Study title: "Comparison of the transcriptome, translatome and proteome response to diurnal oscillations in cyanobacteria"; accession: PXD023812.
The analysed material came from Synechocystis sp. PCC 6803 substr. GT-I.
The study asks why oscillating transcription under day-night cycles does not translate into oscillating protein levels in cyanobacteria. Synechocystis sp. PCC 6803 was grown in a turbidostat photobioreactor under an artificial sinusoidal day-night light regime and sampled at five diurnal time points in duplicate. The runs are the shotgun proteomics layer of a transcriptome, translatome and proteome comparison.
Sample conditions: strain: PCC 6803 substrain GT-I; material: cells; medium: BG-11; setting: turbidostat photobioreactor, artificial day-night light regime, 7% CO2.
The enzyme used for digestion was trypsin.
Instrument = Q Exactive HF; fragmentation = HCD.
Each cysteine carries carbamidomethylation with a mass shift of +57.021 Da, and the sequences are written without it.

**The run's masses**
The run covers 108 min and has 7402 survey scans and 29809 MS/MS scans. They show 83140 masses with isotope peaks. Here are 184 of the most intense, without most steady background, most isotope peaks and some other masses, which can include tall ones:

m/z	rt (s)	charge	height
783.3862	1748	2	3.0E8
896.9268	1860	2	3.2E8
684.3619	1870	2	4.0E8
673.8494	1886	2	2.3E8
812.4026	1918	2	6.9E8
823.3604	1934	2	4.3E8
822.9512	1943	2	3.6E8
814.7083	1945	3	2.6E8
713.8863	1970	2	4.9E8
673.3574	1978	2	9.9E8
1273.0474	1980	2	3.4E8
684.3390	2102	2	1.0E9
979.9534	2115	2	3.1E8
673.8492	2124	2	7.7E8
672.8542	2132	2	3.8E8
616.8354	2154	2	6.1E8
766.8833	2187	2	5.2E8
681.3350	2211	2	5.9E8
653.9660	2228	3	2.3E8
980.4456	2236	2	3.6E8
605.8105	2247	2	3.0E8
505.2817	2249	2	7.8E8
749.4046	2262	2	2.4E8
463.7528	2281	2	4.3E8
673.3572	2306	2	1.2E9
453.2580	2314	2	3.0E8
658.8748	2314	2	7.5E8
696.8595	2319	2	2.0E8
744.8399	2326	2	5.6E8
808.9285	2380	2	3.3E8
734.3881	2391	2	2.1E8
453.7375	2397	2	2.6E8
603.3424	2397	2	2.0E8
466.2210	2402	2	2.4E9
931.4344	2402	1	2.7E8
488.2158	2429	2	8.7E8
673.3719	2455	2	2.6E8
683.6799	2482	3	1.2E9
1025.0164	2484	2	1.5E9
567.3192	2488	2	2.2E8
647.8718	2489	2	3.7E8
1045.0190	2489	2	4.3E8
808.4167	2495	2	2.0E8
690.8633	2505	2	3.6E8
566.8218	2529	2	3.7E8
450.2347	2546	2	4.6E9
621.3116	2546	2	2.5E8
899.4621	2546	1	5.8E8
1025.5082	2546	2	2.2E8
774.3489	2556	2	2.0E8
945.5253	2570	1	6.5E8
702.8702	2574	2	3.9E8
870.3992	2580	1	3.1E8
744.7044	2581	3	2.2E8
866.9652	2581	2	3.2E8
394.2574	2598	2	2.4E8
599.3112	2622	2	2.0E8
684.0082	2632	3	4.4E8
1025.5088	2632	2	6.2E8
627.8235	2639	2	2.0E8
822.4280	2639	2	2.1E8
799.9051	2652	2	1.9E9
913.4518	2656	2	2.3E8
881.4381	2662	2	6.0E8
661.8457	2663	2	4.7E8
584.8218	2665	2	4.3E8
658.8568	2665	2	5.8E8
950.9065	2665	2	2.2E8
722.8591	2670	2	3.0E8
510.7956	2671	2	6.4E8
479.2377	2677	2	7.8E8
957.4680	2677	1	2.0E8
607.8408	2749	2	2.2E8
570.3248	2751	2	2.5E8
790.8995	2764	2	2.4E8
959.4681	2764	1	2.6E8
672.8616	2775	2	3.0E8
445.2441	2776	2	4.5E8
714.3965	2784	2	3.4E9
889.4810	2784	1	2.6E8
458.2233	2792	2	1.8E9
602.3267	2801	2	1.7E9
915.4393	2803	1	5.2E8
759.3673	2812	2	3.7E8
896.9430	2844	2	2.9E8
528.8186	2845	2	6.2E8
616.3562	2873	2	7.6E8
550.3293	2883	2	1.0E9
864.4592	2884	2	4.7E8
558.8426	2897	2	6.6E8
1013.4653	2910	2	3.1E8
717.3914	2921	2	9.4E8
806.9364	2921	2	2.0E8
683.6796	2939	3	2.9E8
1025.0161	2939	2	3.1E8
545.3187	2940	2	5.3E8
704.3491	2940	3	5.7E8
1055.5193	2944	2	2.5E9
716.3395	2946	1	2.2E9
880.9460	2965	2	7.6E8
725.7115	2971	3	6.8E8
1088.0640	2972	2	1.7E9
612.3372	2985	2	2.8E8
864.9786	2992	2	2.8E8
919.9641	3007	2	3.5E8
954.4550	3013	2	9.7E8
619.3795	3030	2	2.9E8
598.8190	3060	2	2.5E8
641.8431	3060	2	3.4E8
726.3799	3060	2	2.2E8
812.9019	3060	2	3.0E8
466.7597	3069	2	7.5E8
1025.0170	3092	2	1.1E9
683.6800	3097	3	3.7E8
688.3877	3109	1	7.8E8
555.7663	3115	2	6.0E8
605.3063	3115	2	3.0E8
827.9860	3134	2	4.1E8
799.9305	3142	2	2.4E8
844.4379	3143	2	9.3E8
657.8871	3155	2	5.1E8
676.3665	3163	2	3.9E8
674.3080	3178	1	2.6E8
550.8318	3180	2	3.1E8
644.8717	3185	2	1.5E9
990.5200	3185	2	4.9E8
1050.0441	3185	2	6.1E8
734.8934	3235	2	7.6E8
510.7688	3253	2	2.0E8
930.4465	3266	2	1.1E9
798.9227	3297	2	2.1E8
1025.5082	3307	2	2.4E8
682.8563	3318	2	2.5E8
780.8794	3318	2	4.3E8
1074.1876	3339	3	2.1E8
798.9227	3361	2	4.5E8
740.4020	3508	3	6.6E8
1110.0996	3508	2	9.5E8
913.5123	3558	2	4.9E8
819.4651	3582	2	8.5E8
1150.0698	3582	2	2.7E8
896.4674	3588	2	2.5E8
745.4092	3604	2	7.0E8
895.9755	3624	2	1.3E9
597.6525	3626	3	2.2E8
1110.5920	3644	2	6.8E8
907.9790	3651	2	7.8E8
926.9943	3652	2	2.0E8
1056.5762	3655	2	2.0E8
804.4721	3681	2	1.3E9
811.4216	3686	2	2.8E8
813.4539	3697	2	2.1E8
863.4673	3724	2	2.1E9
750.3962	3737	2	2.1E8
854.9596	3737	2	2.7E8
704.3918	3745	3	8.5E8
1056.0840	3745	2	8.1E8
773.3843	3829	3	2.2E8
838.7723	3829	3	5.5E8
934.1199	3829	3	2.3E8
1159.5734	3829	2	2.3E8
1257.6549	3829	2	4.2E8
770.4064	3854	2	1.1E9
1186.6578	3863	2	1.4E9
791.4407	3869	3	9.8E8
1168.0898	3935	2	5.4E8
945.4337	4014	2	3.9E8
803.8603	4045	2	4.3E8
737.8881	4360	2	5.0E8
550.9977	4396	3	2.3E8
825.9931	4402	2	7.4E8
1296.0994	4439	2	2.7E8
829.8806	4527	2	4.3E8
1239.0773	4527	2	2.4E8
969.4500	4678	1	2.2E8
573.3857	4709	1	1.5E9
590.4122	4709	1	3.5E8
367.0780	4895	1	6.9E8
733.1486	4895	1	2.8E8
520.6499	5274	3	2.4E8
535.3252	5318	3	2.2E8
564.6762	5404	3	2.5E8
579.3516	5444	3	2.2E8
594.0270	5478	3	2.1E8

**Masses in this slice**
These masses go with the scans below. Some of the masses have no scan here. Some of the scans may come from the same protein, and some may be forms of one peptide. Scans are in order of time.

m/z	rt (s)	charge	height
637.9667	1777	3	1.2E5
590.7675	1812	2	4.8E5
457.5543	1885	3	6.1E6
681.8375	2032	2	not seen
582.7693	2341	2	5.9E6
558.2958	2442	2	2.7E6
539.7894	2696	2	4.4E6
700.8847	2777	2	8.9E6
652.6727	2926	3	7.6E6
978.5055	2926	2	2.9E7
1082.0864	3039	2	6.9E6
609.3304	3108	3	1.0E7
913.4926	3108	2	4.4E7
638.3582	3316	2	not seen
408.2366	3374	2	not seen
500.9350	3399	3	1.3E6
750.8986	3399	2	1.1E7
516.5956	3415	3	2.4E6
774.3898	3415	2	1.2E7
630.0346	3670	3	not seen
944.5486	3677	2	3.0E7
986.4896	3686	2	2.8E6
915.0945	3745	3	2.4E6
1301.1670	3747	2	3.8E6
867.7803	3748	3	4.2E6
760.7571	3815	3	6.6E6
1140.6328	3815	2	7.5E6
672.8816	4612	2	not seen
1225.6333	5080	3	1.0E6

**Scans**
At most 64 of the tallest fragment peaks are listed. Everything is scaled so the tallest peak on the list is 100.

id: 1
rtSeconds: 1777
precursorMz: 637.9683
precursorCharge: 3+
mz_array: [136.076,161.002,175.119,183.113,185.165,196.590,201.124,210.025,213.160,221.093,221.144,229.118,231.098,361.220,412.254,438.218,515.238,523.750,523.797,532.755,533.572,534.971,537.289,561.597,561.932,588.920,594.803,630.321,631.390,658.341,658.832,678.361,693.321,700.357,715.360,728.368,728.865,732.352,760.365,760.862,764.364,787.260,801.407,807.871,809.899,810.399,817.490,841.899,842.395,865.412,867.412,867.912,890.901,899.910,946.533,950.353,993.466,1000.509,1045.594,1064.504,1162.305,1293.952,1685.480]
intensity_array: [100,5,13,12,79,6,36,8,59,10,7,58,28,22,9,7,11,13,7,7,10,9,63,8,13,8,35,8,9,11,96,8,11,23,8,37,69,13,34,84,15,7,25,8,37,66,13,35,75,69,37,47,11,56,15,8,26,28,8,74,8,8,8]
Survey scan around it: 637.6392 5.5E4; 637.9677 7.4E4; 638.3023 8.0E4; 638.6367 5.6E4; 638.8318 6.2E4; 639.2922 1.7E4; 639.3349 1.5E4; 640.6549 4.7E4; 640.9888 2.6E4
Peak annotations: 175.119 [y1 +R] | 361.220 [y3 +VS] | 438.218 [y7^2] | 537.289 [y9^2 +VV] | 594.803 [y10^2 +N[Deamidated]] | 630.321 [y11^2 +A] | 658.832 [y12^2 +G] | 732.352 [y13^2 +M[Oxidation]] | 760.862 [y14^2 +G] | 842.395 [y15^2 +Y] | 561.932 [y15^3] | 899.910 [y16^2 +D] | 229.118 [b2 +ID] | 728.865 [y14-CH4SO^2] | 810.399 [y15-CH4SO^2] | 867.912 [y16-CH4SO^2] | 890.901 [y16-H2O^2] | 201.124 [a2] | 136.076 [imm. Y]
Matches:
  IDYGM[Oxidation]GAN[Deamidated]VVNREDVSR (prob. 0.95)
Protein: Cation or drug efflux system protein (slr0794, Q55935)

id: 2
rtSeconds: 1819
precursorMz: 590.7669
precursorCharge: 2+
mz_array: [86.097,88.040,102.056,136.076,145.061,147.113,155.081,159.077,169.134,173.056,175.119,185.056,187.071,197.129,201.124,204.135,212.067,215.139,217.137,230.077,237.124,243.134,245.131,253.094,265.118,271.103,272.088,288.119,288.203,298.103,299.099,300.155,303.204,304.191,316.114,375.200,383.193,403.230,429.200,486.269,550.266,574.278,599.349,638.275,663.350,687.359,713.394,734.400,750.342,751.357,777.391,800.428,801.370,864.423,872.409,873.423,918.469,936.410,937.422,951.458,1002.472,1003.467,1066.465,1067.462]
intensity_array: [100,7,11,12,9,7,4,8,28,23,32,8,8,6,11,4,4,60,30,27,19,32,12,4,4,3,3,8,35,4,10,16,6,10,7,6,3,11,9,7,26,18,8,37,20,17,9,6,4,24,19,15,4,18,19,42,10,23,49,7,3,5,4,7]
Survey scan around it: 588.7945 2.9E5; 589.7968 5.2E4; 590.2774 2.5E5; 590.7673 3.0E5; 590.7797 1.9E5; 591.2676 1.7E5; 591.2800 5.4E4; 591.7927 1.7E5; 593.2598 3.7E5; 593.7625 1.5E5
Peak annotations: 175.119 [y1 +R] | 288.203 [y2 +L] | 403.230 [y3 +D] | 550.266 [y4 +M[Oxidation]] | 663.350 [y5 +L] | 777.391 [y6 +N] | 864.423 [y7 +S] | 951.458 [y8 +S] | 173.056 [b2 +DG] | 230.077 [b3 +G] | 486.269 [y4-CH4SO] | 599.349 [y5-CH4SO] | 713.394 [y6-CH4SO] | 800.428 [y7-CH4SO] | 212.067 [b3-H2O] | 299.099 [b4-H2O] | 88.040 [a1] | 145.061 [a2] | 86.097 [imm. L/I]
Matches:
  DGGSSNLM[Oxidation]DLR (prob. 0.99)
Protein: Cation or drug efflux system protein (slr0794, Q55935)
Looks chimeric with: LEGELGQM[Oxidation]MR [z=2] - 243.134 [b2] | 300.155 [b3] | 429.200 [b4] | 638.275 [y5] | 751.357 [y6] | 937.422 [y8] | 1066.465 [y9]

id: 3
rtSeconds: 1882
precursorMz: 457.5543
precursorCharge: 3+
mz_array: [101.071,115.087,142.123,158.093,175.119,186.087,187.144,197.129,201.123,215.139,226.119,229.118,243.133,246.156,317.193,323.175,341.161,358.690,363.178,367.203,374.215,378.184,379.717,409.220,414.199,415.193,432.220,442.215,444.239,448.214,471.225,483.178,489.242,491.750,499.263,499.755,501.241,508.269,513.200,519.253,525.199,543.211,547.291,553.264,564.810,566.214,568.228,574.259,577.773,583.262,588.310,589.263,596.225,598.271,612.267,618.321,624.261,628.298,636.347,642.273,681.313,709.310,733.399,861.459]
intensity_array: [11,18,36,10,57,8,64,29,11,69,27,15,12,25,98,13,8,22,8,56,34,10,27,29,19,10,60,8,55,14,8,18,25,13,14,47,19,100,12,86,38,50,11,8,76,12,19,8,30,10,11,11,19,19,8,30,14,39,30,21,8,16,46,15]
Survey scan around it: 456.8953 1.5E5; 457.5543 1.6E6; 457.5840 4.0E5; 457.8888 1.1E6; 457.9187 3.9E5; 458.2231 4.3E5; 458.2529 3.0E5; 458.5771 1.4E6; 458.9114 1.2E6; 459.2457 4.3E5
Peak annotations: none
Matches: no peptide assigned

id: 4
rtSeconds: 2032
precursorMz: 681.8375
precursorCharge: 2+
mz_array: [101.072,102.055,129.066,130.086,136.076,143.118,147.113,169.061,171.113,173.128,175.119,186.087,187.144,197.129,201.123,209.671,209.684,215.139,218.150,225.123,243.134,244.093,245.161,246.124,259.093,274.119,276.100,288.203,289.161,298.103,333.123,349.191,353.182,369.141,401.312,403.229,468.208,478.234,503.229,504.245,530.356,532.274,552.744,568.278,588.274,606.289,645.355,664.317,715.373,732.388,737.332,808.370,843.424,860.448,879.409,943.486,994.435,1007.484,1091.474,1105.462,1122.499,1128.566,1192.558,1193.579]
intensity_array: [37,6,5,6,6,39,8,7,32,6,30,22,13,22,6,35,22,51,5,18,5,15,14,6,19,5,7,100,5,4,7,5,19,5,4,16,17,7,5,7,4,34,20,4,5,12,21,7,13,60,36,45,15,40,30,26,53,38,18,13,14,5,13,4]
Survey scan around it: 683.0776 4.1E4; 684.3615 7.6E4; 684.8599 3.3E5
Peak annotations: 175.119 [y1 +R] | 288.203 [y2 +L] | 403.229 [y3 +D] | 532.274 [y4 +E] | 645.355 [y5 +I] | 732.388 [y6 +S] | 860.448 [y7 +Q] | 1007.484 [y8 +M[Oxidation]] | 504.245 [y8^2] | 568.278 [y9^2 +Q] | 1192.558 [y10 +G] | 171.113 [b2 +GL] | 503.229 [b5 +GQM[Oxidation]] | 843.424 [y7-NH3] | 943.486 [y8-CH4SO] | 1128.566 [y10-CH4SO] | 588.274 [y10-NH3^2] | 143.118 [a2] | 173.128 [internal SI-CO] | 186.087 [internal GQ] | 201.123 [internal SI] | 276.100 [internal QM[Oxidation]] | 333.123 [internal GQM[Oxidation]] | 101.072 [imm. Q] | 102.055 [imm. E]
Matches:
  GLGQM[Oxidation]QSIEDLR (prob. 0.99)
Protein: Cation or drug efflux system protein (slr0794, Q55935)
Looks chimeric with: ELQDAAMQEAMK [z=2] - 147.113 [y1] | 243.134 [b2] | 349.191 [y3] | 478.234 [y4] | 606.289 [y5] | 737.332 [y6] | 808.370 [y7] | 879.409 [y8] | 994.435 [y9] | 1122.499 [y10]

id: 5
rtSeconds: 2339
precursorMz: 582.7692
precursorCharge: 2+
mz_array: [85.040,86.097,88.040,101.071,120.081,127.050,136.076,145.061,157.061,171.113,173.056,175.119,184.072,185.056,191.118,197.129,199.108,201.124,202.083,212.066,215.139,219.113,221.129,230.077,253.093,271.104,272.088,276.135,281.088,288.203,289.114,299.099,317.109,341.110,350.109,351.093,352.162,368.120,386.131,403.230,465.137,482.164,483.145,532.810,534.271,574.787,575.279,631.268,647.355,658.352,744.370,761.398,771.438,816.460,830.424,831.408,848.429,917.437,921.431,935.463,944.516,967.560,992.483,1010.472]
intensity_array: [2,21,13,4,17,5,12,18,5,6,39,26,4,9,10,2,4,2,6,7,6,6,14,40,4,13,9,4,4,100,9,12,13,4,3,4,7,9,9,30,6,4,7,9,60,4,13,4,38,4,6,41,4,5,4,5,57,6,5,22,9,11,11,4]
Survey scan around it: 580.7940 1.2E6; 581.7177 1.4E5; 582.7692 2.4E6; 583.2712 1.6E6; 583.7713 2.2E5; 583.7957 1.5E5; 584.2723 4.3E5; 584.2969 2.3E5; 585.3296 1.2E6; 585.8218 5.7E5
Compared with scan 2, the neutral mass is about 16.00 Da lighter. Shared peaks include that scan's b2, b3, y1, y2 and y3. Shifted by that mass: that scan's y4 to 534.271, y5 to 647.355, y6 to 761.398, y7 to 848.429, y8 to 935.463.
Peak annotations: 175.119 [y1 +R] | 288.203 [y2 +L] | 403.230 [y3 +D] | 534.271 [y4 +M] | 647.355 [y5 +L] | 761.398 [y6 +N] | 848.429 [y7 +S] | 935.463 [y8 +S] | 992.483 [y9 +G] | 173.056 [b2 +DG] | 230.077 [b3 +G] | 317.109 [b4 +S] | 631.268 [b7 +SNL] | 744.370 [y6-NH3] | 830.424 [y7-H2O] | 831.408 [y7-NH3] | 212.066 [b3-H2O] | 299.099 [b4-H2O] | 386.131 [b5-H2O] | 88.040 [a1] | 145.061 [a2] | 202.083 [a3] | 289.114 [a4] | 86.097 [imm. L/I]
Matches:
  DGGSSNLMDLR (prob. 0.99)
Protein: Cation or drug efflux system protein (slr0794, Q55935)

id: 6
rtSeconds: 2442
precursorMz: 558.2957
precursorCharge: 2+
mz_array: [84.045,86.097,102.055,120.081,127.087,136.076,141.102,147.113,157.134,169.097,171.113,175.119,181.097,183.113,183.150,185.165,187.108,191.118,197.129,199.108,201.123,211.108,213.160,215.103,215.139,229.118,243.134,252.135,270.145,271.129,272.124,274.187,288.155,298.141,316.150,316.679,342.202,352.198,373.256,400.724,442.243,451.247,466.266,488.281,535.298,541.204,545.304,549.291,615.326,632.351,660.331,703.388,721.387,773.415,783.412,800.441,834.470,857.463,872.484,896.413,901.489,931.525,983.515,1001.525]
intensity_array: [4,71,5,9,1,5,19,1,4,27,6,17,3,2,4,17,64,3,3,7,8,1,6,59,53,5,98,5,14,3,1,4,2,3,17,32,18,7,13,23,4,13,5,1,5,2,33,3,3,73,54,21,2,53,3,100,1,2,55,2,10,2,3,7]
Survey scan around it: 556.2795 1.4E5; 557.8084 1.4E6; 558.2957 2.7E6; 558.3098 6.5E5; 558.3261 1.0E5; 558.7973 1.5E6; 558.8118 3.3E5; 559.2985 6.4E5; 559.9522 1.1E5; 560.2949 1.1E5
Peak annotations: 175.119 [y1 +R] | 274.187 [y2 +V] | 535.298 [y4 +FN] | 632.351 [y5 +P] | 316.679 [y5^2] | 703.388 [y6 +A] | 352.198 [y6^2] | 800.441 [y7 +P] | 400.724 [y7^2] | 901.489 [y8 +T] | 451.247 [y8^2] | 215.103 [b2 +DV] | 316.150 [b3 +T] | 615.326 [y5-NH3] | 783.412 [y7-NH3] | 442.243 [y8-H2O^2] | 298.141 [b3-H2O] | 187.108 [a2] | 288.155 [a3] | 549.291 [precursor-H2O^2] | 141.102 [internal PA-CO] | 169.097 [internal PA] | 171.113 [internal TP-CO] | 181.097 [internal TP-H2O] | 183.113 [internal VT-H2O] | 199.108 [internal TP] | 201.123 [internal VT] | 252.135 [internal TPA-H2O] | 270.145 [internal TPA] | 120.081 [imm. F]
Matches:
  DVTPAPFNVR (prob. 0.99)
Protein: Slr0825 protein (slr0825, Q55413)
Looks chimeric with: LEVLDGDVVR [z=2] - 243.134 [b2] | 342.202 [b3] | 373.256 [y3] | 488.281 [y4] | 545.304 [y5] | 660.331 [y6] | 773.415 [y7] | 872.484 [y8] | 1001.525 [y9]

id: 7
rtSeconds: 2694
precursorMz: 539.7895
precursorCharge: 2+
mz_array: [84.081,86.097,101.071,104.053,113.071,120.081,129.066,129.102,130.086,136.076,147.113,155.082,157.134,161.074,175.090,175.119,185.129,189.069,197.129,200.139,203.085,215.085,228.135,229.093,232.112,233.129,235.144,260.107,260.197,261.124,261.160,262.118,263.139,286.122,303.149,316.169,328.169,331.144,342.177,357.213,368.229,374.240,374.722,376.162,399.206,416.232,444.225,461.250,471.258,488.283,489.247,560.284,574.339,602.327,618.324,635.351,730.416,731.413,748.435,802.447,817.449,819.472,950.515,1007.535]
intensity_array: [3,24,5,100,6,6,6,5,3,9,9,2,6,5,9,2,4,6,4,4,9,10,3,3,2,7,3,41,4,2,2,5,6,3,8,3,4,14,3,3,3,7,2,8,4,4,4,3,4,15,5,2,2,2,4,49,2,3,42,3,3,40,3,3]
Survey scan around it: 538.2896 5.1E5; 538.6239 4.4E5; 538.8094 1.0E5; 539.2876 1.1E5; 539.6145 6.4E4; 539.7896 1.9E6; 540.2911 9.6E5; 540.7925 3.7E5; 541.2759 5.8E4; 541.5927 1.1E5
Peak annotations: 147.113 [y1 +K] | 260.197 [y2 +L] | 374.240 [y3 +N] | 488.283 [y4 +N] | 635.351 [y5 +F] | 748.435 [y6 +L] | 374.722 [y6^2] | 819.472 [y7 +A] | 950.515 [y8 +M] | 1007.535 [y9 +G] | 129.066 [b2 +AG] | 260.107 [b3 +M] | 331.144 [b4 +A] | 444.225 [b5 +L] | 129.102 [y1-H2O] | 130.086 [y1-NH3] | 357.213 [y3-NH3] | 471.258 [y4-NH3] | 618.324 [y5-NH3] | 731.413 [y6-NH3] | 802.447 [y7-NH3] | 101.071 [a2] | 232.112 [a3] | 303.149 [a4] | 416.232 [a5] | 157.134 [internal AL-CO] | 161.074 [internal GM-CO] | 175.090 [internal MA-CO] | 185.129 [internal AL] | 189.069 [internal GM] | 200.139 [internal NL-CO] | 203.085 [internal MA] | 228.135 [internal NL] | 229.093 [internal NN] | 261.160 [internal LF] | 262.118 [internal FN] | 316.169 [internal MAL] | 342.177 [internal NNL] | 376.162 [internal FNN] | 489.247 [internal LFNN] | 84.081 [imm. K-NH3] | 86.097 [imm. L/I] | 104.053 [imm. M] | 120.081 [imm. F]
Matches:
  AGMALFNNLK (prob. 0.99)
Protein: Cation or drug efflux system protein (slr0794, Q55935)

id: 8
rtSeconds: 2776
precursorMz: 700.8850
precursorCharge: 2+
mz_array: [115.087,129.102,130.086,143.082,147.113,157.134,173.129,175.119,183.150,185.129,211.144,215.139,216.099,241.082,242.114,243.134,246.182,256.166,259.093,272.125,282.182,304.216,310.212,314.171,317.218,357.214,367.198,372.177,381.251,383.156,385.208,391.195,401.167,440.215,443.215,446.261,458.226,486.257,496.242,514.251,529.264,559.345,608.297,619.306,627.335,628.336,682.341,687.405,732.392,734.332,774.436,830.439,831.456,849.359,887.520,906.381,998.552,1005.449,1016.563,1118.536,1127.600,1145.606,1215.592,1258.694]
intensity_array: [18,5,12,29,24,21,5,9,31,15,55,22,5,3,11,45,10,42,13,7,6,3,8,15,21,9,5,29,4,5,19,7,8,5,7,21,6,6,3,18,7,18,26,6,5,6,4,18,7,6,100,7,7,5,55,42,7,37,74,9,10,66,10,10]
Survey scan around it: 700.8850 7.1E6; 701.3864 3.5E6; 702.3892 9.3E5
Peak annotations: 147.113 [y1 +K] | 246.182 [y2 +V] | 317.218 [y3 +A] | 446.261 [y4 +E] | 559.345 [y5 +L] | 687.405 [y6 +Q] | 774.436 [y7 +S] | 887.520 [y8 +I] | 1016.563 [y9 +E] | 1145.606 [y10 +E] | 1258.694 [y11 +L] | 143.082 [b2 +AA] | 256.166 [b3 +L] | 385.208 [b4 +E] | 514.251 [b5 +E] | 627.335 [b6 +I] | 129.102 [y1-H2O] | 130.086 [y1-NH3] | 998.552 [y9-H2O] | 1127.600 [y10-H2O] | 367.198 [b4-H2O] | 496.242 [b5-H2O] | 115.087 [a2] | 357.214 [a4] | 486.257 [a5] | 215.139 [internal LE-CO] | 216.099 [internal SQ] | 241.082 [internal EE-H2O] | 243.134 [internal LE] | 259.093 [internal EE] | 314.171 [internal ALE] | 372.177 [internal LEE] | 443.215 [internal ALEE] | 458.226 [internal EISQ]
Matches:
  AALEEISQLEAVK (prob. 0.99)
Protein: Homoserine dehydrogenase (hom, P52986)
Looks chimeric with: ALPLVGDDIDTDR [z=2] - 175.119 [y1] | 185.129 [b2] | 282.182 [b3] | 391.195 [y3] | 619.306 [y5] | 734.332 [y6] | 849.359 [y7] | 906.381 [y8] | 1005.449 [y9] | 1118.536 [y10] | 1215.592 [y11]

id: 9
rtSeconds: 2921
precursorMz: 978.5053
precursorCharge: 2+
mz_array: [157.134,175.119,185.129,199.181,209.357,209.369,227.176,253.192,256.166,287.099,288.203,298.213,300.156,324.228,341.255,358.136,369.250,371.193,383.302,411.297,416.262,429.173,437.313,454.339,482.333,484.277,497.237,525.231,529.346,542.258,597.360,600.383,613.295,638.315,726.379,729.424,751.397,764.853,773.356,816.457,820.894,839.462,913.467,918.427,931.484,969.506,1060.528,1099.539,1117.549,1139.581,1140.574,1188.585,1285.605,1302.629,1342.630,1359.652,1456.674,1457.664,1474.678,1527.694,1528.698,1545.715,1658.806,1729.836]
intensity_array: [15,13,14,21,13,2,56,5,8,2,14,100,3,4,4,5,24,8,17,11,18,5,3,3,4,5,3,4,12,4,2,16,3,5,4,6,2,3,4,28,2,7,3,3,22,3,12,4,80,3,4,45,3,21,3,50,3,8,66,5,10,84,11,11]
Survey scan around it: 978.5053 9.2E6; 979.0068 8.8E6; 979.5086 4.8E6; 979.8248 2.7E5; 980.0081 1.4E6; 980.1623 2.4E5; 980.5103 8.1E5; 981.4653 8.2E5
Peak annotations: 175.119 [y1 +R] | 288.203 [y2 +L] | 416.262 [y3 +Q] | 529.346 [y4 +L] | 600.383 [y5 +A] | 729.424 [y6 +E] | 816.457 [y7 +S] | 931.484 [y8 +D] | 1060.528 [y9 +E] | 1117.549 [y10 +G] | 1188.585 [y11 +A] | 1302.629 [y12 +N] | 1359.652 [y13 +G] | 1474.678 [y14 +D] | 1545.715 [y15 +A] | 773.356 [y15^2] | 1658.806 [y16 +I] | 1729.836 [y17 +A] | 227.176 [b2 +LL] | 298.213 [b3 +A] | 411.297 [b4 +I] | 482.333 [b5 +A] | 597.360 [b6 +D] | 839.462 [b9 +GNA] | 913.467 [y8-H2O] | 1099.539 [y10-H2O] | 1285.605 [y12-NH3] | 1342.630 [y13-NH3] | 1456.674 [y14-H2O] | 1457.664 [y14-NH3] | 1527.694 [y15-H2O] | 1528.698 [y15-NH3] | 764.853 [y15-NH3^2] | 820.894 [y16-H2O^2] | 751.397 [b8-NH3] | 199.181 [a2] | 383.302 [a4] | 454.339 [a5] | 969.506 [precursor-H2O^2] | 157.134 [internal LA-CO] | 185.129 [internal LA] | 256.166 [internal AIA] | 287.099 [internal DGN] | 300.156 [internal IAD] | 358.136 [internal ADGN] | 369.250 [internal LAIA] | 371.193 [internal AIAD]
Matches:
  LLAIADGNAGEDSEALQLR (prob. 0.99)
Protein: Homoserine dehydrogenase (hom, P52986)

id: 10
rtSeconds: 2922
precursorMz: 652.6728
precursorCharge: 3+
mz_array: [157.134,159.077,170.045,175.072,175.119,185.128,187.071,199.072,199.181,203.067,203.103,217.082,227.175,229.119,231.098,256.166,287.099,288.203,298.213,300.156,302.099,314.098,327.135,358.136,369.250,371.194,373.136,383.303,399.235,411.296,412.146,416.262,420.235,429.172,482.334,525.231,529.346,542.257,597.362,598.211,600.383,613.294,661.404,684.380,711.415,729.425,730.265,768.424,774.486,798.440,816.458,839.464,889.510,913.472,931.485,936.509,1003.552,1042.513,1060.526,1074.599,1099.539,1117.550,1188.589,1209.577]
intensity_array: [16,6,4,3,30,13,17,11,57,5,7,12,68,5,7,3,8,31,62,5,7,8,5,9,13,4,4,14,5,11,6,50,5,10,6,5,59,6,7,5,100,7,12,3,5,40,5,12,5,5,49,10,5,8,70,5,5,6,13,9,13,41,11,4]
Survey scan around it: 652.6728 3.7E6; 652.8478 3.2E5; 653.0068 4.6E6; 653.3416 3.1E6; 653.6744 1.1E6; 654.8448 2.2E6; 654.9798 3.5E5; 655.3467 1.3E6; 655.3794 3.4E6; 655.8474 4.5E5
Same neutral mass as scan 9, in a different charge state and at about the same time. Recurring here: that scan's y4, y5, y6, y7, y8, y9, y10 and y11.
Peak annotations: 175.119 [y1 +R] | 288.203 [y2 +L] | 416.262 [y3 +Q] | 529.346 [y4 +L] | 600.383 [y5 +A] | 729.425 [y6 +E] | 816.458 [y7 +S] | 931.485 [y8 +D] | 1060.526 [y9 +E] | 1117.550 [y10 +G] | 1188.589 [y11 +A] | 227.175 [b2 +LL] | 298.213 [b3 +A] | 411.296 [b4 +I] | 482.334 [b5 +A] | 597.362 [b6 +D] | 768.424 [b8 +GN] | 839.464 [b9 +A] | 399.235 [y3-NH3] | 711.415 [y6-H2O] | 798.440 [y7-H2O] | 913.472 [y8-H2O] | 1042.513 [y9-H2O] | 1099.539 [y10-H2O] | 1209.577 [b13-H2O] | 199.181 [a2] | 383.303 [a4] | 157.134 [internal LA-CO] | 159.077 [internal AD-CO] | 175.072 [internal DS-CO] | 185.128 [internal LA] | 187.071 [internal AD] | 199.072 [internal SE-H2O] | 203.067 [internal DS] | 217.082 [internal SE] | 256.166 [internal AIA] | 287.099 [internal DGN] | 300.156 [internal IAD] | 302.099 [internal GED] | 358.136 [internal ADGN] | 369.250 [internal LAIA] | 371.194 [internal AIAD] | 373.136 [internal AGED]
Matches:
  LLAIADGNAGEDSEALQLR (prob. 0.99)
Protein: Homoserine dehydrogenase (hom, P52986)

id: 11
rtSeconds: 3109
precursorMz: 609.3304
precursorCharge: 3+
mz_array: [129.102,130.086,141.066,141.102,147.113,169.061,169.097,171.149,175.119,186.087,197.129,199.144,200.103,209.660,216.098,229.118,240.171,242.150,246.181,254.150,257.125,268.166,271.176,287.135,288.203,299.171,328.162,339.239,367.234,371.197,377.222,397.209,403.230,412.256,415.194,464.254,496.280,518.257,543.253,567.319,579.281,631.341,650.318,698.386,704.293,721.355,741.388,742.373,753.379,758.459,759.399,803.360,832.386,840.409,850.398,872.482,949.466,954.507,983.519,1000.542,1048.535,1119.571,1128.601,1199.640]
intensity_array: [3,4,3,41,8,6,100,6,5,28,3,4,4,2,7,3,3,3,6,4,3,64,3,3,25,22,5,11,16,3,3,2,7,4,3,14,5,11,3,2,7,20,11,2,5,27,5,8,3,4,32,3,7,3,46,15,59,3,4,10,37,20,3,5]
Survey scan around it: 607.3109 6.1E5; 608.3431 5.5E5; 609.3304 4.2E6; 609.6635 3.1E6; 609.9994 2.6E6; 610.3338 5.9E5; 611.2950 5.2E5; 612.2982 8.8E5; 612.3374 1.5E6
Peak annotations: 175.119 [y1 +R] | 288.203 [y2 +L] | 403.230 [y3 +D] | 518.257 [y4 +D] | 631.341 [y5 +L] | 759.399 [y6 +Q] | 872.482 [y7 +I] | 1000.542 [y8 +Q] | 1128.601 [y9 +Q] | 1199.640 [y10 +A] | 186.087 [b2 +AN] | 299.171 [b3 +L] | 412.256 [b4 +L] | 698.386 [b7 +SQA] | 954.507 [b9 +QQ] | 741.388 [y6-H2O] | 742.373 [y6-NH3] | 371.197 [y6-H2O^2] | 983.519 [y8-NH3] | 169.061 [b2-NH3] | 271.176 [a3] | 287.135 [internal SQA] | 328.162 [internal QAQ] | 415.194 [internal SQAQ]
Matches:
  ANLLSQAQQIQLDDLR (prob. 0.99)
Protein: Methylthioribose-1-phosphate isomerase (mtnA, P74497)

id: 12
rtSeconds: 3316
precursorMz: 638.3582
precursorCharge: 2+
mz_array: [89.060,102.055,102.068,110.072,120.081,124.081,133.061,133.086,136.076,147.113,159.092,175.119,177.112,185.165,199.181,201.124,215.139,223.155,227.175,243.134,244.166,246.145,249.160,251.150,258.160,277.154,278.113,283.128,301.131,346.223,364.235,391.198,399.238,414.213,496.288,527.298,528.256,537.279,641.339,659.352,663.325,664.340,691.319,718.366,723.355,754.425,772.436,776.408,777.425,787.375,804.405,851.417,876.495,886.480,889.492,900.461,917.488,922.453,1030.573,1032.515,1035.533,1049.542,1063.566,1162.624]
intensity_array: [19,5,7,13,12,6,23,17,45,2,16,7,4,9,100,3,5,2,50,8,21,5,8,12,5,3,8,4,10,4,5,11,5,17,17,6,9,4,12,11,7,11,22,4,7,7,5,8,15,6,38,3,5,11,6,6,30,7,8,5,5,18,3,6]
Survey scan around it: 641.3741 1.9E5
Peak annotations: 133.061 [y1 +N] | 246.145 [y2 +L] | 496.288 [y4 +HI] | 659.352 [y5 +Y] | 772.436 [y6 +L] | 886.480 [y7 +N] | 1049.542 [y8 +Y] | 1162.624 [y9 +L] | 227.175 [b2 +IL] | 917.488 [b7] | 1030.573 [b8 +I] | 1032.515 [y8-NH3] | 900.461 [b7-NH3] | 199.181 [a2] | 889.492 [a7] | 223.155 [internal HI-CO] | 249.160 [internal LY-CO] | 251.150 [internal HI] | 277.154 [internal LY] | 278.113 [internal YN] | 301.131 [internal YH] | 364.235 [internal HIL] | 391.198 [internal LYN] | 414.213 [internal LYH] | 527.298 [internal LYHI] | 528.256 [internal NLYH] | 110.072 [imm. H] | 136.076 [imm. Y]
Matches:
  ILYNLYHILN (prob. 0.99)
Protein: Probable ketoamine kinase slr1563 (slr1563, P74594)

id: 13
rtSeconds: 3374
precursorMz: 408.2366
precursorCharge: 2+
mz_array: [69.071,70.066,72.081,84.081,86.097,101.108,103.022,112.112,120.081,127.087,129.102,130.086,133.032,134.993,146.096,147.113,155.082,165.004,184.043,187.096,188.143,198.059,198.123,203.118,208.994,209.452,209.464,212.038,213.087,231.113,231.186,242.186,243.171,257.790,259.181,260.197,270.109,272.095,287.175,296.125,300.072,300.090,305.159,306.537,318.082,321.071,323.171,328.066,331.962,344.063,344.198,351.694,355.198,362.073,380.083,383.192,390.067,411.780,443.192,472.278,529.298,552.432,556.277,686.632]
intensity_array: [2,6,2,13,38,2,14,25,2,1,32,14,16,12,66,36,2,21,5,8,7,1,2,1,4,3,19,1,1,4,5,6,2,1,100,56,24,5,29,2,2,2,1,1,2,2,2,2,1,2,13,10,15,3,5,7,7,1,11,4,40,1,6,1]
Peak annotations: 147.113 [y1 +K] | 260.197 [y2 +L] | 472.278 [y4 +PD] | 529.298 [y5 +G] | 287.175 [b2 +[Delta:H(2)C(2)]-IF] | 344.198 [b3 +G] | 556.277 [b5 +PD] | 129.102 [y1-H2O] | 130.086 [y1-NH3] | 242.186 [y2-H2O] | 243.171 [y2-NH3] | 112.112 [a1] | 259.181 [a2] | 127.087 [internal GP-CO] | 155.082 [internal GP] | 213.087 [internal PD] | 270.109 [internal GPD] | 383.192 [internal GPDL] | 70.066 [imm. P] | 84.081 [imm. K-NH3] | 86.097 [imm. L/I] | 101.108 [imm. K] | 120.081 [imm. F]
Matches:
  [Delta:H(2)C(2)]-IFGPDLK (prob. 0.85)
  something unlisted (prob. 0.15)
Protein: Cation or drug efflux system protein (slr0794, Q55935)

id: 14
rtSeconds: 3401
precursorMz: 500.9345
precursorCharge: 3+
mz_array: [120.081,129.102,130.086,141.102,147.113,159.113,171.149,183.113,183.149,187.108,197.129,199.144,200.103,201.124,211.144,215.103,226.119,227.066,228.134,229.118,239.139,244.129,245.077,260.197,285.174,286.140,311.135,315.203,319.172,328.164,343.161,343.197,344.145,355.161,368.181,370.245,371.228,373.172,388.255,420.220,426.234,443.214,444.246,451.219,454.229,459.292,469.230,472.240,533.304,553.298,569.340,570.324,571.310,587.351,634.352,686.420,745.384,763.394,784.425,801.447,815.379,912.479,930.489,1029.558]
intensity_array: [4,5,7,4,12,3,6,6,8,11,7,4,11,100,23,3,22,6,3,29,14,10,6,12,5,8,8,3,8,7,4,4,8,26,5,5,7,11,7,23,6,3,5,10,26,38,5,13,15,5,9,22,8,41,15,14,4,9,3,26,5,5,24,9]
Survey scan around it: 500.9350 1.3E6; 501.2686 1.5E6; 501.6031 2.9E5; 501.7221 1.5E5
Peak annotations: 147.113 [y1 +K] | 260.197 [y2 +I] | 388.255 [y3 +Q] | 459.292 [y4 +A] | 587.351 [y5 +Q] | 686.420 [y6 +V] | 801.447 [y7 +D] | 930.489 [y8 +E] | 1029.558 [y9 +V] | 229.118 [b2 +DL] | 286.140 [b3 +G] | 373.172 [b4 +S] | 472.240 [b5 +V] | 571.310 [b6 +V] | 815.379 [b8 +ED] | 129.102 [y1-H2O] | 130.086 [y1-NH3] | 370.245 [y3-H2O] | 371.228 [y3-NH3] | 570.324 [y5-NH3] | 784.425 [y7-NH3] | 912.479 [y8-H2O] | 355.161 [b4-H2O] | 454.229 [b5-H2O] | 553.298 [b6-H2O] | 201.124 [a2] | 444.246 [a5] | 159.113 [internal SV-CO] | 171.149 [internal VV-CO] | 187.108 [internal SV] | 199.144 [internal VV] | 200.103 [internal QA] | 215.103 [internal DV] | 226.119 [internal GSV-H2O] | 227.066 [internal ED-H2O] | 228.134 [internal VQ] | 244.129 [internal GSV] | 245.077 [internal ED] | 328.164 [internal QAQ] | 343.161 [internal DVQ] | 343.197 [internal GSVV] | 344.145 [internal VED] | 443.214 [internal VVED]
Matches:
  DLGSVVEDVQAQIK (prob. 0.99)
Protein: Cation or drug efflux system protein (slr0794, Q55935)

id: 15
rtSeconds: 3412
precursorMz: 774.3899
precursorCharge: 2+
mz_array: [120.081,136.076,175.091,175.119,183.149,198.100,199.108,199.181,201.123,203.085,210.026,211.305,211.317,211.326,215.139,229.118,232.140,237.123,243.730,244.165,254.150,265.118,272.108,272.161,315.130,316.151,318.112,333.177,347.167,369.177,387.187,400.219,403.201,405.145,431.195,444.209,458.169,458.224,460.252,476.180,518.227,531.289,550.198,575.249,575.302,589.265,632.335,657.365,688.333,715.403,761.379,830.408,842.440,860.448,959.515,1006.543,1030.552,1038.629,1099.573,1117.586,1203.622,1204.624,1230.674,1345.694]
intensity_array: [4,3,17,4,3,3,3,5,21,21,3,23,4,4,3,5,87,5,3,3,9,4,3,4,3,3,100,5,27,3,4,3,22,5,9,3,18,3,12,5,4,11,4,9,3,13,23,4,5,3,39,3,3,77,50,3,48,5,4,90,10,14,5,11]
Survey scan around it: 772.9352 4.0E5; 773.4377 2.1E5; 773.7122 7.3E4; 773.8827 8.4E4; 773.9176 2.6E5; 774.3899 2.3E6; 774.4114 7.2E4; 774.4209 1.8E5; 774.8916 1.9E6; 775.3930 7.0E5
Peak annotations: 175.119 [y1 +R] | 232.140 [y2 +G] | 347.167 [y3 +N[Deamidated]] | 460.252 [y4 +L] | 531.289 [y5 +A] | 632.335 [y6 +T] | 761.379 [y7 +E] | 860.448 [y8 +V] | 959.515 [y9 +V] | 1030.552 [y10 +A] | 1117.586 [y11 +S] | 1230.674 [y12 +I] | 1345.694 [y13 +D] | 203.085 [b2 +MA] | 318.112 [b3 +D] | 431.195 [b4 +I] | 518.227 [b5 +S] | 589.265 [b6 +A] | 688.333 [b7 +V] | 842.440 [y8-H2O] | 1099.573 [y11-H2O] | 175.091 [a2] | 403.201 [a4] | 201.123 [internal IS] | 229.118 [internal DI] | 254.150 [internal ISA-H2O] | 272.161 [internal ISA] | 316.151 [internal DIS] | 387.187 [internal ADIS]
Matches:
  MADISAVVETALN[Deamidated]GR (prob. 0.99)
Protein: Cation or drug efflux system protein (slr0794, Q55935)

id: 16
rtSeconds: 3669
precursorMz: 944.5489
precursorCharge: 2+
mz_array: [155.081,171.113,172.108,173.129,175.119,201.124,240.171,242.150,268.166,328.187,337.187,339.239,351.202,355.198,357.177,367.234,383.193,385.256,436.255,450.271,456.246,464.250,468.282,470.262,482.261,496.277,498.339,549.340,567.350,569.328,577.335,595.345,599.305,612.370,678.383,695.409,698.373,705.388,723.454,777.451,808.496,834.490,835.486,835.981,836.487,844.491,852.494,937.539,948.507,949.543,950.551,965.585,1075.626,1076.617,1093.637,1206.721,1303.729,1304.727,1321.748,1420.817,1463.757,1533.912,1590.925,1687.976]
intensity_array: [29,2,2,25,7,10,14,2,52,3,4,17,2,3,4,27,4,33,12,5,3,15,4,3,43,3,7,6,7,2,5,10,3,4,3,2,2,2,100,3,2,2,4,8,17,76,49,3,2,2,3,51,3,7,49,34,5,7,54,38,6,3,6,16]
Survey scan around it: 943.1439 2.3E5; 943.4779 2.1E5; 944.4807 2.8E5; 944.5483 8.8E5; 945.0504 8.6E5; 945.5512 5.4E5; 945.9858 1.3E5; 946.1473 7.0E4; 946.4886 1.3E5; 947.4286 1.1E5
Peak annotations: 175.119 [y1 +R] | 385.256 [y3 +PI] | 498.339 [y4 +L] | 723.454 [y6 +PQ] | 852.494 [y7 +E] | 965.585 [y8 +L] | 1093.637 [y9 +Q] | 1206.721 [y10 +L] | 1321.748 [y11 +D] | 1420.817 [y12 +V] | 1533.912 [y13 +I] | 1590.925 [y14 +G] | 1687.976 [y15 +P] | 844.491 [y15^2] | 201.124 [b2 +TV] | 355.198 [b4 +PG] | 468.282 [b5 +I] | 567.350 [b6 +V] | 834.490 [y7-H2O] | 1075.626 [y9-H2O] | 1076.617 [y9-NH3] | 595.345 [y10-NH3^2] | 1303.729 [y11-H2O] | 1304.727 [y11-NH3] | 835.486 [y15-H2O^2] | 835.981 [y15-NH3^2] | 337.187 [b4-H2O] | 450.271 [b5-H2O] | 549.340 [b6-H2O] | 777.451 [b8-H2O] | 173.129 [a2] | 155.081 [internal PG] | 171.113 [internal GI] | 242.150 [internal LQ] | 268.166 [internal PGI] | 328.187 [internal IVD] | 357.177 [internal DLQ] | 367.234 [internal VPGI] | 436.255 [internal PQLP] | 456.246 [internal VDLQ] | 470.262 [internal DLQL] | 482.261 [internal PGIVD]
Matches:
  TVPGIVDLQLEPQLPIR (prob. 0.99)
Protein: Cation or drug efflux system protein (slr0794, Q55935)

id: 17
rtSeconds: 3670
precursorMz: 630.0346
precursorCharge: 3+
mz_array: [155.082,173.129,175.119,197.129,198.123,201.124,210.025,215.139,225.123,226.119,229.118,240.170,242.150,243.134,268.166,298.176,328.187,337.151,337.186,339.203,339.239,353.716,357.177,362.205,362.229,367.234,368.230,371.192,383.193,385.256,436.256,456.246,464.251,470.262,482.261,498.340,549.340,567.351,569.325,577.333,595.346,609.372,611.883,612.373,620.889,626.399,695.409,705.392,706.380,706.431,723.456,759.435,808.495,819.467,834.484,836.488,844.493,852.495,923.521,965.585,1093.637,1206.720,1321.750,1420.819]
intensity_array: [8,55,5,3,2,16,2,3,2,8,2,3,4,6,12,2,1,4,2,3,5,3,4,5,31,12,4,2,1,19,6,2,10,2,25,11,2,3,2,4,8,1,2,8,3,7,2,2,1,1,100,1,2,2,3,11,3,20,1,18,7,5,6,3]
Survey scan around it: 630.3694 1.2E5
Same neutral mass as scan 16, at another charge and at about the same time. Shared peaks include scan 16's y6, y7, y8, y9, y10, y11, y12 and y15^2.
Peak annotations: 175.119 [y1 +R] | 385.256 [y3 +PI] | 498.340 [y4 +L] | 626.399 [y5 +Q] | 723.456 [y6 +P] | 362.229 [y6^2] | 852.495 [y7 +E] | 965.585 [y8 +L] | 1093.637 [y9 +Q] | 1206.720 [y10 +L] | 1321.750 [y11 +D] | 1420.819 [y12 +V] | 844.493 [y15^2 +PGI] | 201.124 [b2 +TV] | 298.176 [b3 +P] | 567.351 [b6 +GIV] | 923.521 [b9 +DLQ] | 368.230 [y3-NH3] | 609.372 [y5-NH3] | 706.431 [y6-NH3] | 353.716 [y6-NH3^2] | 834.484 [y7-H2O] | 595.346 [y10-NH3^2] | 337.186 [b4-H2O] | 549.340 [b6-H2O] | 173.129 [a2] | 155.082 [internal PG] | 197.129 [internal VP] | 198.123 [internal PQ-CO] | 215.139 [internal LE-CO] | 225.123 [internal LE-H2O] | 226.119 [internal PQ] | 229.118 [internal DL] | 242.150 [internal LQ] | 243.134 [internal LE] | 268.166 [internal PGI] | 328.187 [internal IVD] | 339.203 [internal PQL] | 357.177 [internal DLQ] | 367.234 [internal VPGI] | 371.192 [internal QLE] | 436.256 [internal PQLP] | 456.246 [internal VDLQ] | 470.262 [internal DLQL] | 482.261 [internal PGIVD]
Matches:
  TVPGIVDLQLEPQLPIR (prob. 0.99)
Protein: Cation or drug efflux system protein (slr0794, Q55935)

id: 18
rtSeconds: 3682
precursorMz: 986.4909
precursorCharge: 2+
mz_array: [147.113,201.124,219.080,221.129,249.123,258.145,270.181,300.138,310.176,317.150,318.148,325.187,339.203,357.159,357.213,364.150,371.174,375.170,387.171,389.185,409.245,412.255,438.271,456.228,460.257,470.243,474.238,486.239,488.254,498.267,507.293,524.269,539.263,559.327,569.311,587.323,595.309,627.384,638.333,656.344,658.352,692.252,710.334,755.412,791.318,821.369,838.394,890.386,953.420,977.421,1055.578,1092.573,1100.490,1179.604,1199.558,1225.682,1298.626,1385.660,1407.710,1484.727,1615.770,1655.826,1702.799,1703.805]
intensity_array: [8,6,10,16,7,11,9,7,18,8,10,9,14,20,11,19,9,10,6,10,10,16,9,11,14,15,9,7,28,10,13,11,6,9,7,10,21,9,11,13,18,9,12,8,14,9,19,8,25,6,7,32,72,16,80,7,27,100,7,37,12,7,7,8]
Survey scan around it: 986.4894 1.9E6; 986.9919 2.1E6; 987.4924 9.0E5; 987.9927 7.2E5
Peak annotations: 147.113 [y1 +K] | 310.176 [y2 +Y] | 409.245 [y3 +V] | 524.269 [y4 +D] | 595.309 [y5 +A] | 710.334 [y6 +D] | 838.394 [y7 +Q] | 953.420 [y8 +D] | 1100.490 [y9 +F] | 1199.558 [y10 +V] | 1298.626 [y11 +V] | 1385.660 [y12 +S] | 1484.727 [y13 +V] | 1615.770 [y14 +M] | 1702.799 [y15 +S] | 270.181 [b3 +VGL] | 357.213 [b4 +S] | 488.254 [b5 +M] | 587.323 [b6 +V] | 821.369 [y7-NH3] | 339.203 [b4-H2O] | 470.243 [b5-H2O] | 569.311 [b6-H2O] | 656.344 [b7-H2O] | 755.412 [b8-H2O] | 460.257 [a5] | 559.327 [a6] | 201.124 [internal LS] | 219.080 [internal SM] | 258.145 [internal GLS] | 300.138 [internal SMV-H2O] | 318.148 [internal SMV] | 389.185 [internal GLSM] | 1703.805 [y15 iso1]
Matches:
  VGLSMVSVVFDQDADVYK (prob. 0.99)
Protein: Cation or drug efflux system protein (slr0794, Q55935)

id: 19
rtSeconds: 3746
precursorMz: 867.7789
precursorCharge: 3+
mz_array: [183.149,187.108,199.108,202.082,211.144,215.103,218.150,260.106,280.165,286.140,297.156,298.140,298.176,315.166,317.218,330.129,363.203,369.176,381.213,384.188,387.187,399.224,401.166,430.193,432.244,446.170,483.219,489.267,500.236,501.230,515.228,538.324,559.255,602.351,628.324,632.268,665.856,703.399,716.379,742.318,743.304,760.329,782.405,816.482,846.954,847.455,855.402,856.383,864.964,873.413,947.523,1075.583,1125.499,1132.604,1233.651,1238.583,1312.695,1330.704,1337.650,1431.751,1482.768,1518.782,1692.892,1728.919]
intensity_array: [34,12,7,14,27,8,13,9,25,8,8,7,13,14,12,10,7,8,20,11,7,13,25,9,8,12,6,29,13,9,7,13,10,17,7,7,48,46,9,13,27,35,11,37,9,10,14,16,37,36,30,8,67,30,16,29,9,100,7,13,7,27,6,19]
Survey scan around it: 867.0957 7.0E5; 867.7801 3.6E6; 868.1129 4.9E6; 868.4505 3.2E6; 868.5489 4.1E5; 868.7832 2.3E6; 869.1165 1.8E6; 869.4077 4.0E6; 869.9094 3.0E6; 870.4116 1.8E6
Peak annotations: 218.150 [y2 +AK] | 317.218 [y3 +V] | 432.244 [y4 +D] | 489.267 [y5 +G] | 602.351 [y6 +L] | 703.399 [y7 +T] | 816.482 [y8 +I] | 947.523 [y9 +M] | 1075.583 [y10 +Q] | 1132.604 [y11 +G] | 1233.651 [y12 +T] | 1330.704 [y13 +P] | 665.856 [y13^2] | 1431.751 [y14 +T] | 716.379 [y14^2] | 1518.782 [y15 +S] | 1728.919 [y17 +PI] | 864.964 [y17^2] | 202.082 [b2 +NS] | 315.166 [b3 +L] | 430.193 [b4 +D] | 501.230 [b5 +A] | 632.268 [b6 +M] | 760.329 [b8 +GA] | 873.413 [b9 +I] | 1312.695 [y13-H2O] | 297.156 [b3-H2O] | 298.140 [b3-NH3] | 483.219 [b5-H2O] | 742.318 [b8-H2O] | 743.304 [b8-NH3] | 855.402 [b9-H2O] | 856.383 [b9-NH3] | 183.149 [internal IP-CO] | 187.108 [internal DV-CO] | 199.108 [internal TP] | 211.144 [internal IP] | 215.103 [internal DV] | 260.106 [internal QM] | 280.165 [internal PIS-H2O] | 286.140 [internal STP] | 298.176 [internal PIS] | 384.188 [internal PTGQ] | 387.187 [internal SLDA] | 399.224 [internal PIST] | 515.228 [internal PTGQM]
Matches:
  NSLDAMGAIPISTPTGQMITLGDVAK (prob. 0.99)
Protein: Cation or drug efflux system protein (slr0794, Q55935)

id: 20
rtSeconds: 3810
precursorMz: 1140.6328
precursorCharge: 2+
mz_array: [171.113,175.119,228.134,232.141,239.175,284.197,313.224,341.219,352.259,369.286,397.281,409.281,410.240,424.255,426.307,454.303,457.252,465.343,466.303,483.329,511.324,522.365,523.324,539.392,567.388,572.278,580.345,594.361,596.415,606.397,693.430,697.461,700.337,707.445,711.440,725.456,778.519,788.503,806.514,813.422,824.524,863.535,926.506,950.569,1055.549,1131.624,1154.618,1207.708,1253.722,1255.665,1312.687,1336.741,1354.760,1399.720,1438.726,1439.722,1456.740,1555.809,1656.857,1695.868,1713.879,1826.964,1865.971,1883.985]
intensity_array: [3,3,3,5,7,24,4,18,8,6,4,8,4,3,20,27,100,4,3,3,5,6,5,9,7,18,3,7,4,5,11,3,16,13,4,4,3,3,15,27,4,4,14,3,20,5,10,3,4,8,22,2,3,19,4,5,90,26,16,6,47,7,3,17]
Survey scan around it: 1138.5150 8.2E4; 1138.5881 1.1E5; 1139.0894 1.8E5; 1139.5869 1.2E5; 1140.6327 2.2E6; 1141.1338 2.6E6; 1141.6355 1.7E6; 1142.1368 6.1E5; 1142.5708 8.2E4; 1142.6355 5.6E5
Peak annotations: 175.119 [y1 +R] | 232.141 [y2 +G] | 457.252 [y4 +PQ] | 572.278 [y5 +D] | 700.337 [y6 +Q] | 813.422 [y7 +L] | 926.506 [y8 +I] | 1055.549 [y9 +E] | 1154.618 [y10 +V] | 1255.665 [y11 +T] | 1312.687 [y12 +G] | 1399.720 [y13 +S] | 1456.740 [y14 +G] | 1555.809 [y15 +V] | 1656.857 [y16 +T] | 1713.879 [y17 +G] | 1826.964 [y18 +L] | 1883.985 [y19 +G] | 171.113 [b2 +IG] | 284.197 [b3 +L] | 397.281 [b4 +L] | 454.303 [b5 +G] | 567.388 [b6 +L] | 725.456 [b8 +GT] | 824.524 [b9 +V] | 1354.760 [b15] | 1438.726 [y14-H2O] | 1439.722 [y14-NH3] | 1695.868 [y17-H2O] | 1865.971 [y19-H2O] | 606.397 [b7-H2O] | 707.445 [b8-H2O] | 806.514 [b9-H2O] | 863.535 [b10-H2O] | 950.569 [b11-H2O] | 1207.708 [b14-H2O] | 1336.741 [b15-H2O] | 369.286 [a4] | 426.307 [a5] | 539.392 [a6] | 697.461 [a8] | 1131.624 [precursor-H2O^2] | 228.134 [internal GLG] | 341.219 [internal GLLG]
Matches:
  IGLLGLGTVGSGTVEILQDPQGR (prob. 0.99)
Protein: Homoserine dehydrogenase (hom, P52986)

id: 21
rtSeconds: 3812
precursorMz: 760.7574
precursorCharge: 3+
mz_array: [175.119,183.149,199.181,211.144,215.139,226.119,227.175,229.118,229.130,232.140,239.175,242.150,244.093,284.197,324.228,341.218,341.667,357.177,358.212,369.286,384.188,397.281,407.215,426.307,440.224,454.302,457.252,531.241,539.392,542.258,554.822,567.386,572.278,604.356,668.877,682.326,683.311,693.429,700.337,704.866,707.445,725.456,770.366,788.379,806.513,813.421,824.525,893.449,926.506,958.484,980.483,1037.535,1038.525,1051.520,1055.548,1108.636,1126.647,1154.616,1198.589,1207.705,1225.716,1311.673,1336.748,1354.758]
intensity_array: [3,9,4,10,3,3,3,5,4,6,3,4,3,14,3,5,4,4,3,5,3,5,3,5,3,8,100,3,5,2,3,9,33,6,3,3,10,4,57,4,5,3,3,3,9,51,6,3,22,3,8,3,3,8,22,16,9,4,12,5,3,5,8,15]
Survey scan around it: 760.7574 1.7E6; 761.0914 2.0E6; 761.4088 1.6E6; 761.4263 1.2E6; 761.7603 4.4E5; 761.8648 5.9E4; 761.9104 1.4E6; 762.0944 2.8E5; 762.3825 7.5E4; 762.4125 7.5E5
The same neutral mass as scan 20, at another charge and at about the same time. The peaks in common include that scan's y2, y4, y5, y6, y7, y8, y9 and y10.
Peak annotations: 175.119 [y1 +R] | 232.140 [y2 +G] | 457.252 [y4 +PQ] | 229.130 [y4^2] | 572.278 [y5 +D] | 700.337 [y6 +Q] | 813.421 [y7 +L] | 407.215 [y7^2] | 926.506 [y8 +I] | 1055.548 [y9 +E] | 1154.616 [y10 +V] | 284.197 [b3 +IGL] | 397.281 [b4 +L] | 454.302 [b5 +G] | 567.386 [b6 +L] | 725.456 [b8 +GT] | 824.525 [b9 +V] | 1126.647 [b13] | 1225.716 [b14 +V] | 1354.758 [b15 +E] | 440.224 [y4-NH3] | 682.326 [y6-H2O] | 683.311 [y6-NH3] | 341.667 [y6-H2O^2] | 1037.535 [y9-H2O] | 1038.525 [y9-NH3] | 707.445 [b8-H2O] | 806.513 [b9-H2O] | 1108.636 [b13-H2O] | 1207.705 [b14-H2O] | 1336.748 [b15-H2O] | 369.286 [a4] | 426.307 [a5] | 539.392 [a6] | 199.181 [internal LL-CO] | 226.119 [internal PQ] | 227.175 [internal LL] | 229.118 [internal VE] | 242.150 [internal LQ] | 244.093 [internal QD] | 341.218 [internal GLLG] | 357.177 [internal LQD]
Matches:
  IGLLGLGTVGSGTVEILQDPQGR (prob. 0.99)
Protein: Homoserine dehydrogenase (hom, P52986)

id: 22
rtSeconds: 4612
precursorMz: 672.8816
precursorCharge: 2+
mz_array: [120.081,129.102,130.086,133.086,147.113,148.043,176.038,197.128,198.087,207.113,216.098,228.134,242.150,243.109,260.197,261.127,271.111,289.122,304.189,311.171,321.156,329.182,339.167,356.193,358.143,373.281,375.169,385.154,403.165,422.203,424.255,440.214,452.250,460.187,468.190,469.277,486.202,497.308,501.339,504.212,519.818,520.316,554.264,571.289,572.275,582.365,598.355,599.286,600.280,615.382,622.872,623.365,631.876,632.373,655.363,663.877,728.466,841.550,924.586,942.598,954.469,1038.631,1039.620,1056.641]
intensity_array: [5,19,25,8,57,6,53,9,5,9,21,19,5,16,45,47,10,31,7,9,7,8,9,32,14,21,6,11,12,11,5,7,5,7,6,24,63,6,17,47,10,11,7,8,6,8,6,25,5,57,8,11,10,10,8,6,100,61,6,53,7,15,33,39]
Peak annotations: 147.113 [y1 +K] | 260.197 [y2 +L] | 373.281 [y3 +I] | 501.339 [y4 +Q] | 615.382 [y5 +N] | 728.466 [y6 +L] | 841.550 [y7 +L] | 942.598 [y8 +T] | 1056.641 [y9 +N] | 176.038 [b1 +[Formyl]-M[Oxidation]] | 289.122 [b2 +L] | 403.165 [b3 +N] | 504.212 [b4 +T] | 129.102 [y1-H2O] | 130.086 [y1-NH3] | 598.355 [y5-NH3] | 924.586 [y8-H2O] | 1038.631 [y9-H2O] | 1039.620 [y9-NH3] | 519.818 [y9-H2O^2] | 520.316 [y9-NH3^2] | 271.111 [b2-H2O] | 339.167 [b3-CH4SO] | 385.154 [b3-H2O] | 440.214 [b4-CH4SO] | 486.202 [b4-H2O] | 599.286 [b5-H2O] | 954.469 [b8-H2O] | 148.043 [a1] | 261.127 [a2] | 375.169 [a3] | 663.877 [precursor-H2O^2] | 198.087 [internal NT-H2O] | 216.098 [internal NT] | 228.134 [internal LN] | 242.150 [internal QI] | 243.109 [internal NQ] | 311.171 [internal LNT-H2O] | 329.182 [internal LNT] | 356.193 [internal LNQ] | 469.277 [internal LLNQ]
Matches:
  [Formyl]-M[Oxidation]LNTLLNQILK (prob. 0.90)
Protein: Cation or drug efflux system protein (slr0794, Q55935)

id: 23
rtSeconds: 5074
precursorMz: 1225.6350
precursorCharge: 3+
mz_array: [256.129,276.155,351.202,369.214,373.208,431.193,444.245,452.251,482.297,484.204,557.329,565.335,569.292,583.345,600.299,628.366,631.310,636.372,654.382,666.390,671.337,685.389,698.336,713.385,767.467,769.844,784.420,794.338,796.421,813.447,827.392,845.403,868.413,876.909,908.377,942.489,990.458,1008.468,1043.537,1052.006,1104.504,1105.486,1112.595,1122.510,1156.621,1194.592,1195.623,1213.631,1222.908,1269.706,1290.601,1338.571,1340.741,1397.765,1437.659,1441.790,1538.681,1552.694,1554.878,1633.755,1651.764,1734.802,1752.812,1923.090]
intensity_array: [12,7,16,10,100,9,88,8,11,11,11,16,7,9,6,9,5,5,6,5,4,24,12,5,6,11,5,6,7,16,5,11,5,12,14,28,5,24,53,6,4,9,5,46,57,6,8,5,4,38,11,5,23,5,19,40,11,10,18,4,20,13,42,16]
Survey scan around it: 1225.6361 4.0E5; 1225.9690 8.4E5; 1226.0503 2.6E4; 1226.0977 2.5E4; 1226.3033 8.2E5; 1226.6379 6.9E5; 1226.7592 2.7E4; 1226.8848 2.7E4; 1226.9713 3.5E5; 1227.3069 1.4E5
Peak annotations: 276.155 [y2 +EK] | 373.208 [y3 +P] | 444.245 [y4 +A] | 557.329 [y5 +I] | 628.366 [y6 +A] | 685.389 [y7 +G] | 813.447 [y8 +Q] | 942.489 [y9 +E] | 1043.537 [y10 +T] | 1156.621 [y11 +I] | 1269.706 [y12 +I] | 1340.741 [y13 +A] | 1441.790 [y14 +T] | 1554.878 [y15 +I] | 1923.090 [y19] | 569.292 [b6] | 698.336 [b7 +E] | 845.403 [b8 +F] | 1008.468 [b9 +Y] | 1122.510 [b10 +N] | 1290.601 [b12 +PA] | 1437.659 [b13 +F] | 1552.694 [b14 +D] | 1651.764 [b15 +V] | 1752.812 [b16 +T] | 796.421 [y8-NH3] | 827.392 [b8-H2O] | 990.458 [b9-H2O] | 1104.504 [b10-H2O] | 1105.486 [b10-NH3] | 1633.755 [b15-H2O] | 1734.802 [b16-H2O] | 256.129 [internal PAS] | 369.214 [internal VTPA] | 431.193 [internal PAFD] | 482.297 [internal PASLI] | 484.204 [internal PEGAE] | 583.345 [internal PASLIT] | 631.310 [internal PAFDVT]
Matches:
  ITPEGAEFYNPAFDVTPASLITAIITEQGAIAPEK (prob. 0.99)
Protein: Methylthioribose-1-phosphate isomerase (mtnA, P74497)

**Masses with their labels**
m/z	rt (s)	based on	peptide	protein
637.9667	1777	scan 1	IDYGM[Oxidation]GAN[Deamidated]VVNREDVSR	Cation or drug efflux system protein (Q55935)
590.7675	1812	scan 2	DGGSSNLM[Oxidation]DLR	Cation or drug efflux system protein (Q55935)
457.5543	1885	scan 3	unknown	-
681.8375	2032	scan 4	GLGQM[Oxidation]QSIEDLR	Cation or drug efflux system protein (Q55935)
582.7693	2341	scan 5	DGGSSNLMDLR	Cation or drug efflux system protein (Q55935)
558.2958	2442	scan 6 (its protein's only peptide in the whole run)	DVTPAPFNVR	Slr0825 protein (Q55413) (rests on one peptide)
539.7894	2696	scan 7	AGMALFNNLK	Cation or drug efflux system protein (Q55935)
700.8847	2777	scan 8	AALEEISQLEAVK	hom
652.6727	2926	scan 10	LLAIADGNAGEDSEALQLR	hom
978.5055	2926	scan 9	LLAIADGNAGEDSEALQLR	hom
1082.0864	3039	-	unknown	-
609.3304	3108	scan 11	ANLLSQAQQIQLDDLR	mtnA
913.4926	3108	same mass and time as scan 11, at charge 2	ANLLSQAQQIQLDDLR	mtnA
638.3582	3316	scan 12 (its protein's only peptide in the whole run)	ILYNLYHILN	slr1563 (rests on one peptide)
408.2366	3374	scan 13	[Delta:H(2)C(2)]-IFGPDLK	Cation or drug efflux system protein (Q55935)
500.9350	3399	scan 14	DLGSVVEDVQAQIK	Cation or drug efflux system protein (Q55935)
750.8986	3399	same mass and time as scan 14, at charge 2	DLGSVVEDVQAQIK	Cation or drug efflux system protein (Q55935)
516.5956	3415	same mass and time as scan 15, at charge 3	MADISAVVETALN[Deamidated]GR	Cation or drug efflux system protein (Q55935)
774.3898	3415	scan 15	MADISAVVETALN[Deamidated]GR	Cation or drug efflux system protein (Q55935)
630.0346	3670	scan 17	TVPGIVDLQLEPQLPIR	Cation or drug efflux system protein (Q55935)
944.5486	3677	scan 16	TVPGIVDLQLEPQLPIR	Cation or drug efflux system protein (Q55935)
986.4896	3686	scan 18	VGLSMVSVVFDQDADVYK	Cation or drug efflux system protein (Q55935)
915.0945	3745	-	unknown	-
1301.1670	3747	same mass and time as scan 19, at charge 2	NSLDAMGAIPISTPTGQMITLGDVAK	Cation or drug efflux system protein (Q55935)
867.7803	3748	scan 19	NSLDAMGAIPISTPTGQMITLGDVAK	Cation or drug efflux system protein (Q55935)
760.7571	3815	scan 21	IGLLGLGTVGSGTVEILQDPQGR	hom
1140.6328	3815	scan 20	IGLLGLGTVGSGTVEILQDPQGR	hom
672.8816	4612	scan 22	[Formyl]-M[Oxidation]LNTLLNQILK	Cation or drug efflux system protein (Q55935)
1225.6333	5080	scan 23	ITPEGAEFYNPAFDVTPASLITAIITEQGAIAPEK	mtnA

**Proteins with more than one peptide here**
- Scans 1, 2, 4, 5, 7, 13, 14, 15, 16, 17, 18, 19 and 22: 11 peptides of Cation or drug efflux system protein (slr0794, Q55935). These scans cover residues 1-11, 92-109, 153-163, 239-250, 587-596, 681-687, 702-718, 736-750, 774-816 and 828-841 of its 1054 residues.
- Scans 8, 9, 10, 20 and 21: 3 peptides of Homoserine dehydrogenase (hom, P52986). These scans cover residues 5-27, 245-263 and 411-423 of its 433 residues.
- Scans 11 and 23: 2 peptides of Methylthioribose-1-phosphate isomerase (mtnA, P74497). These scans cover residues 125-140 and 311-345 of its 351 residues.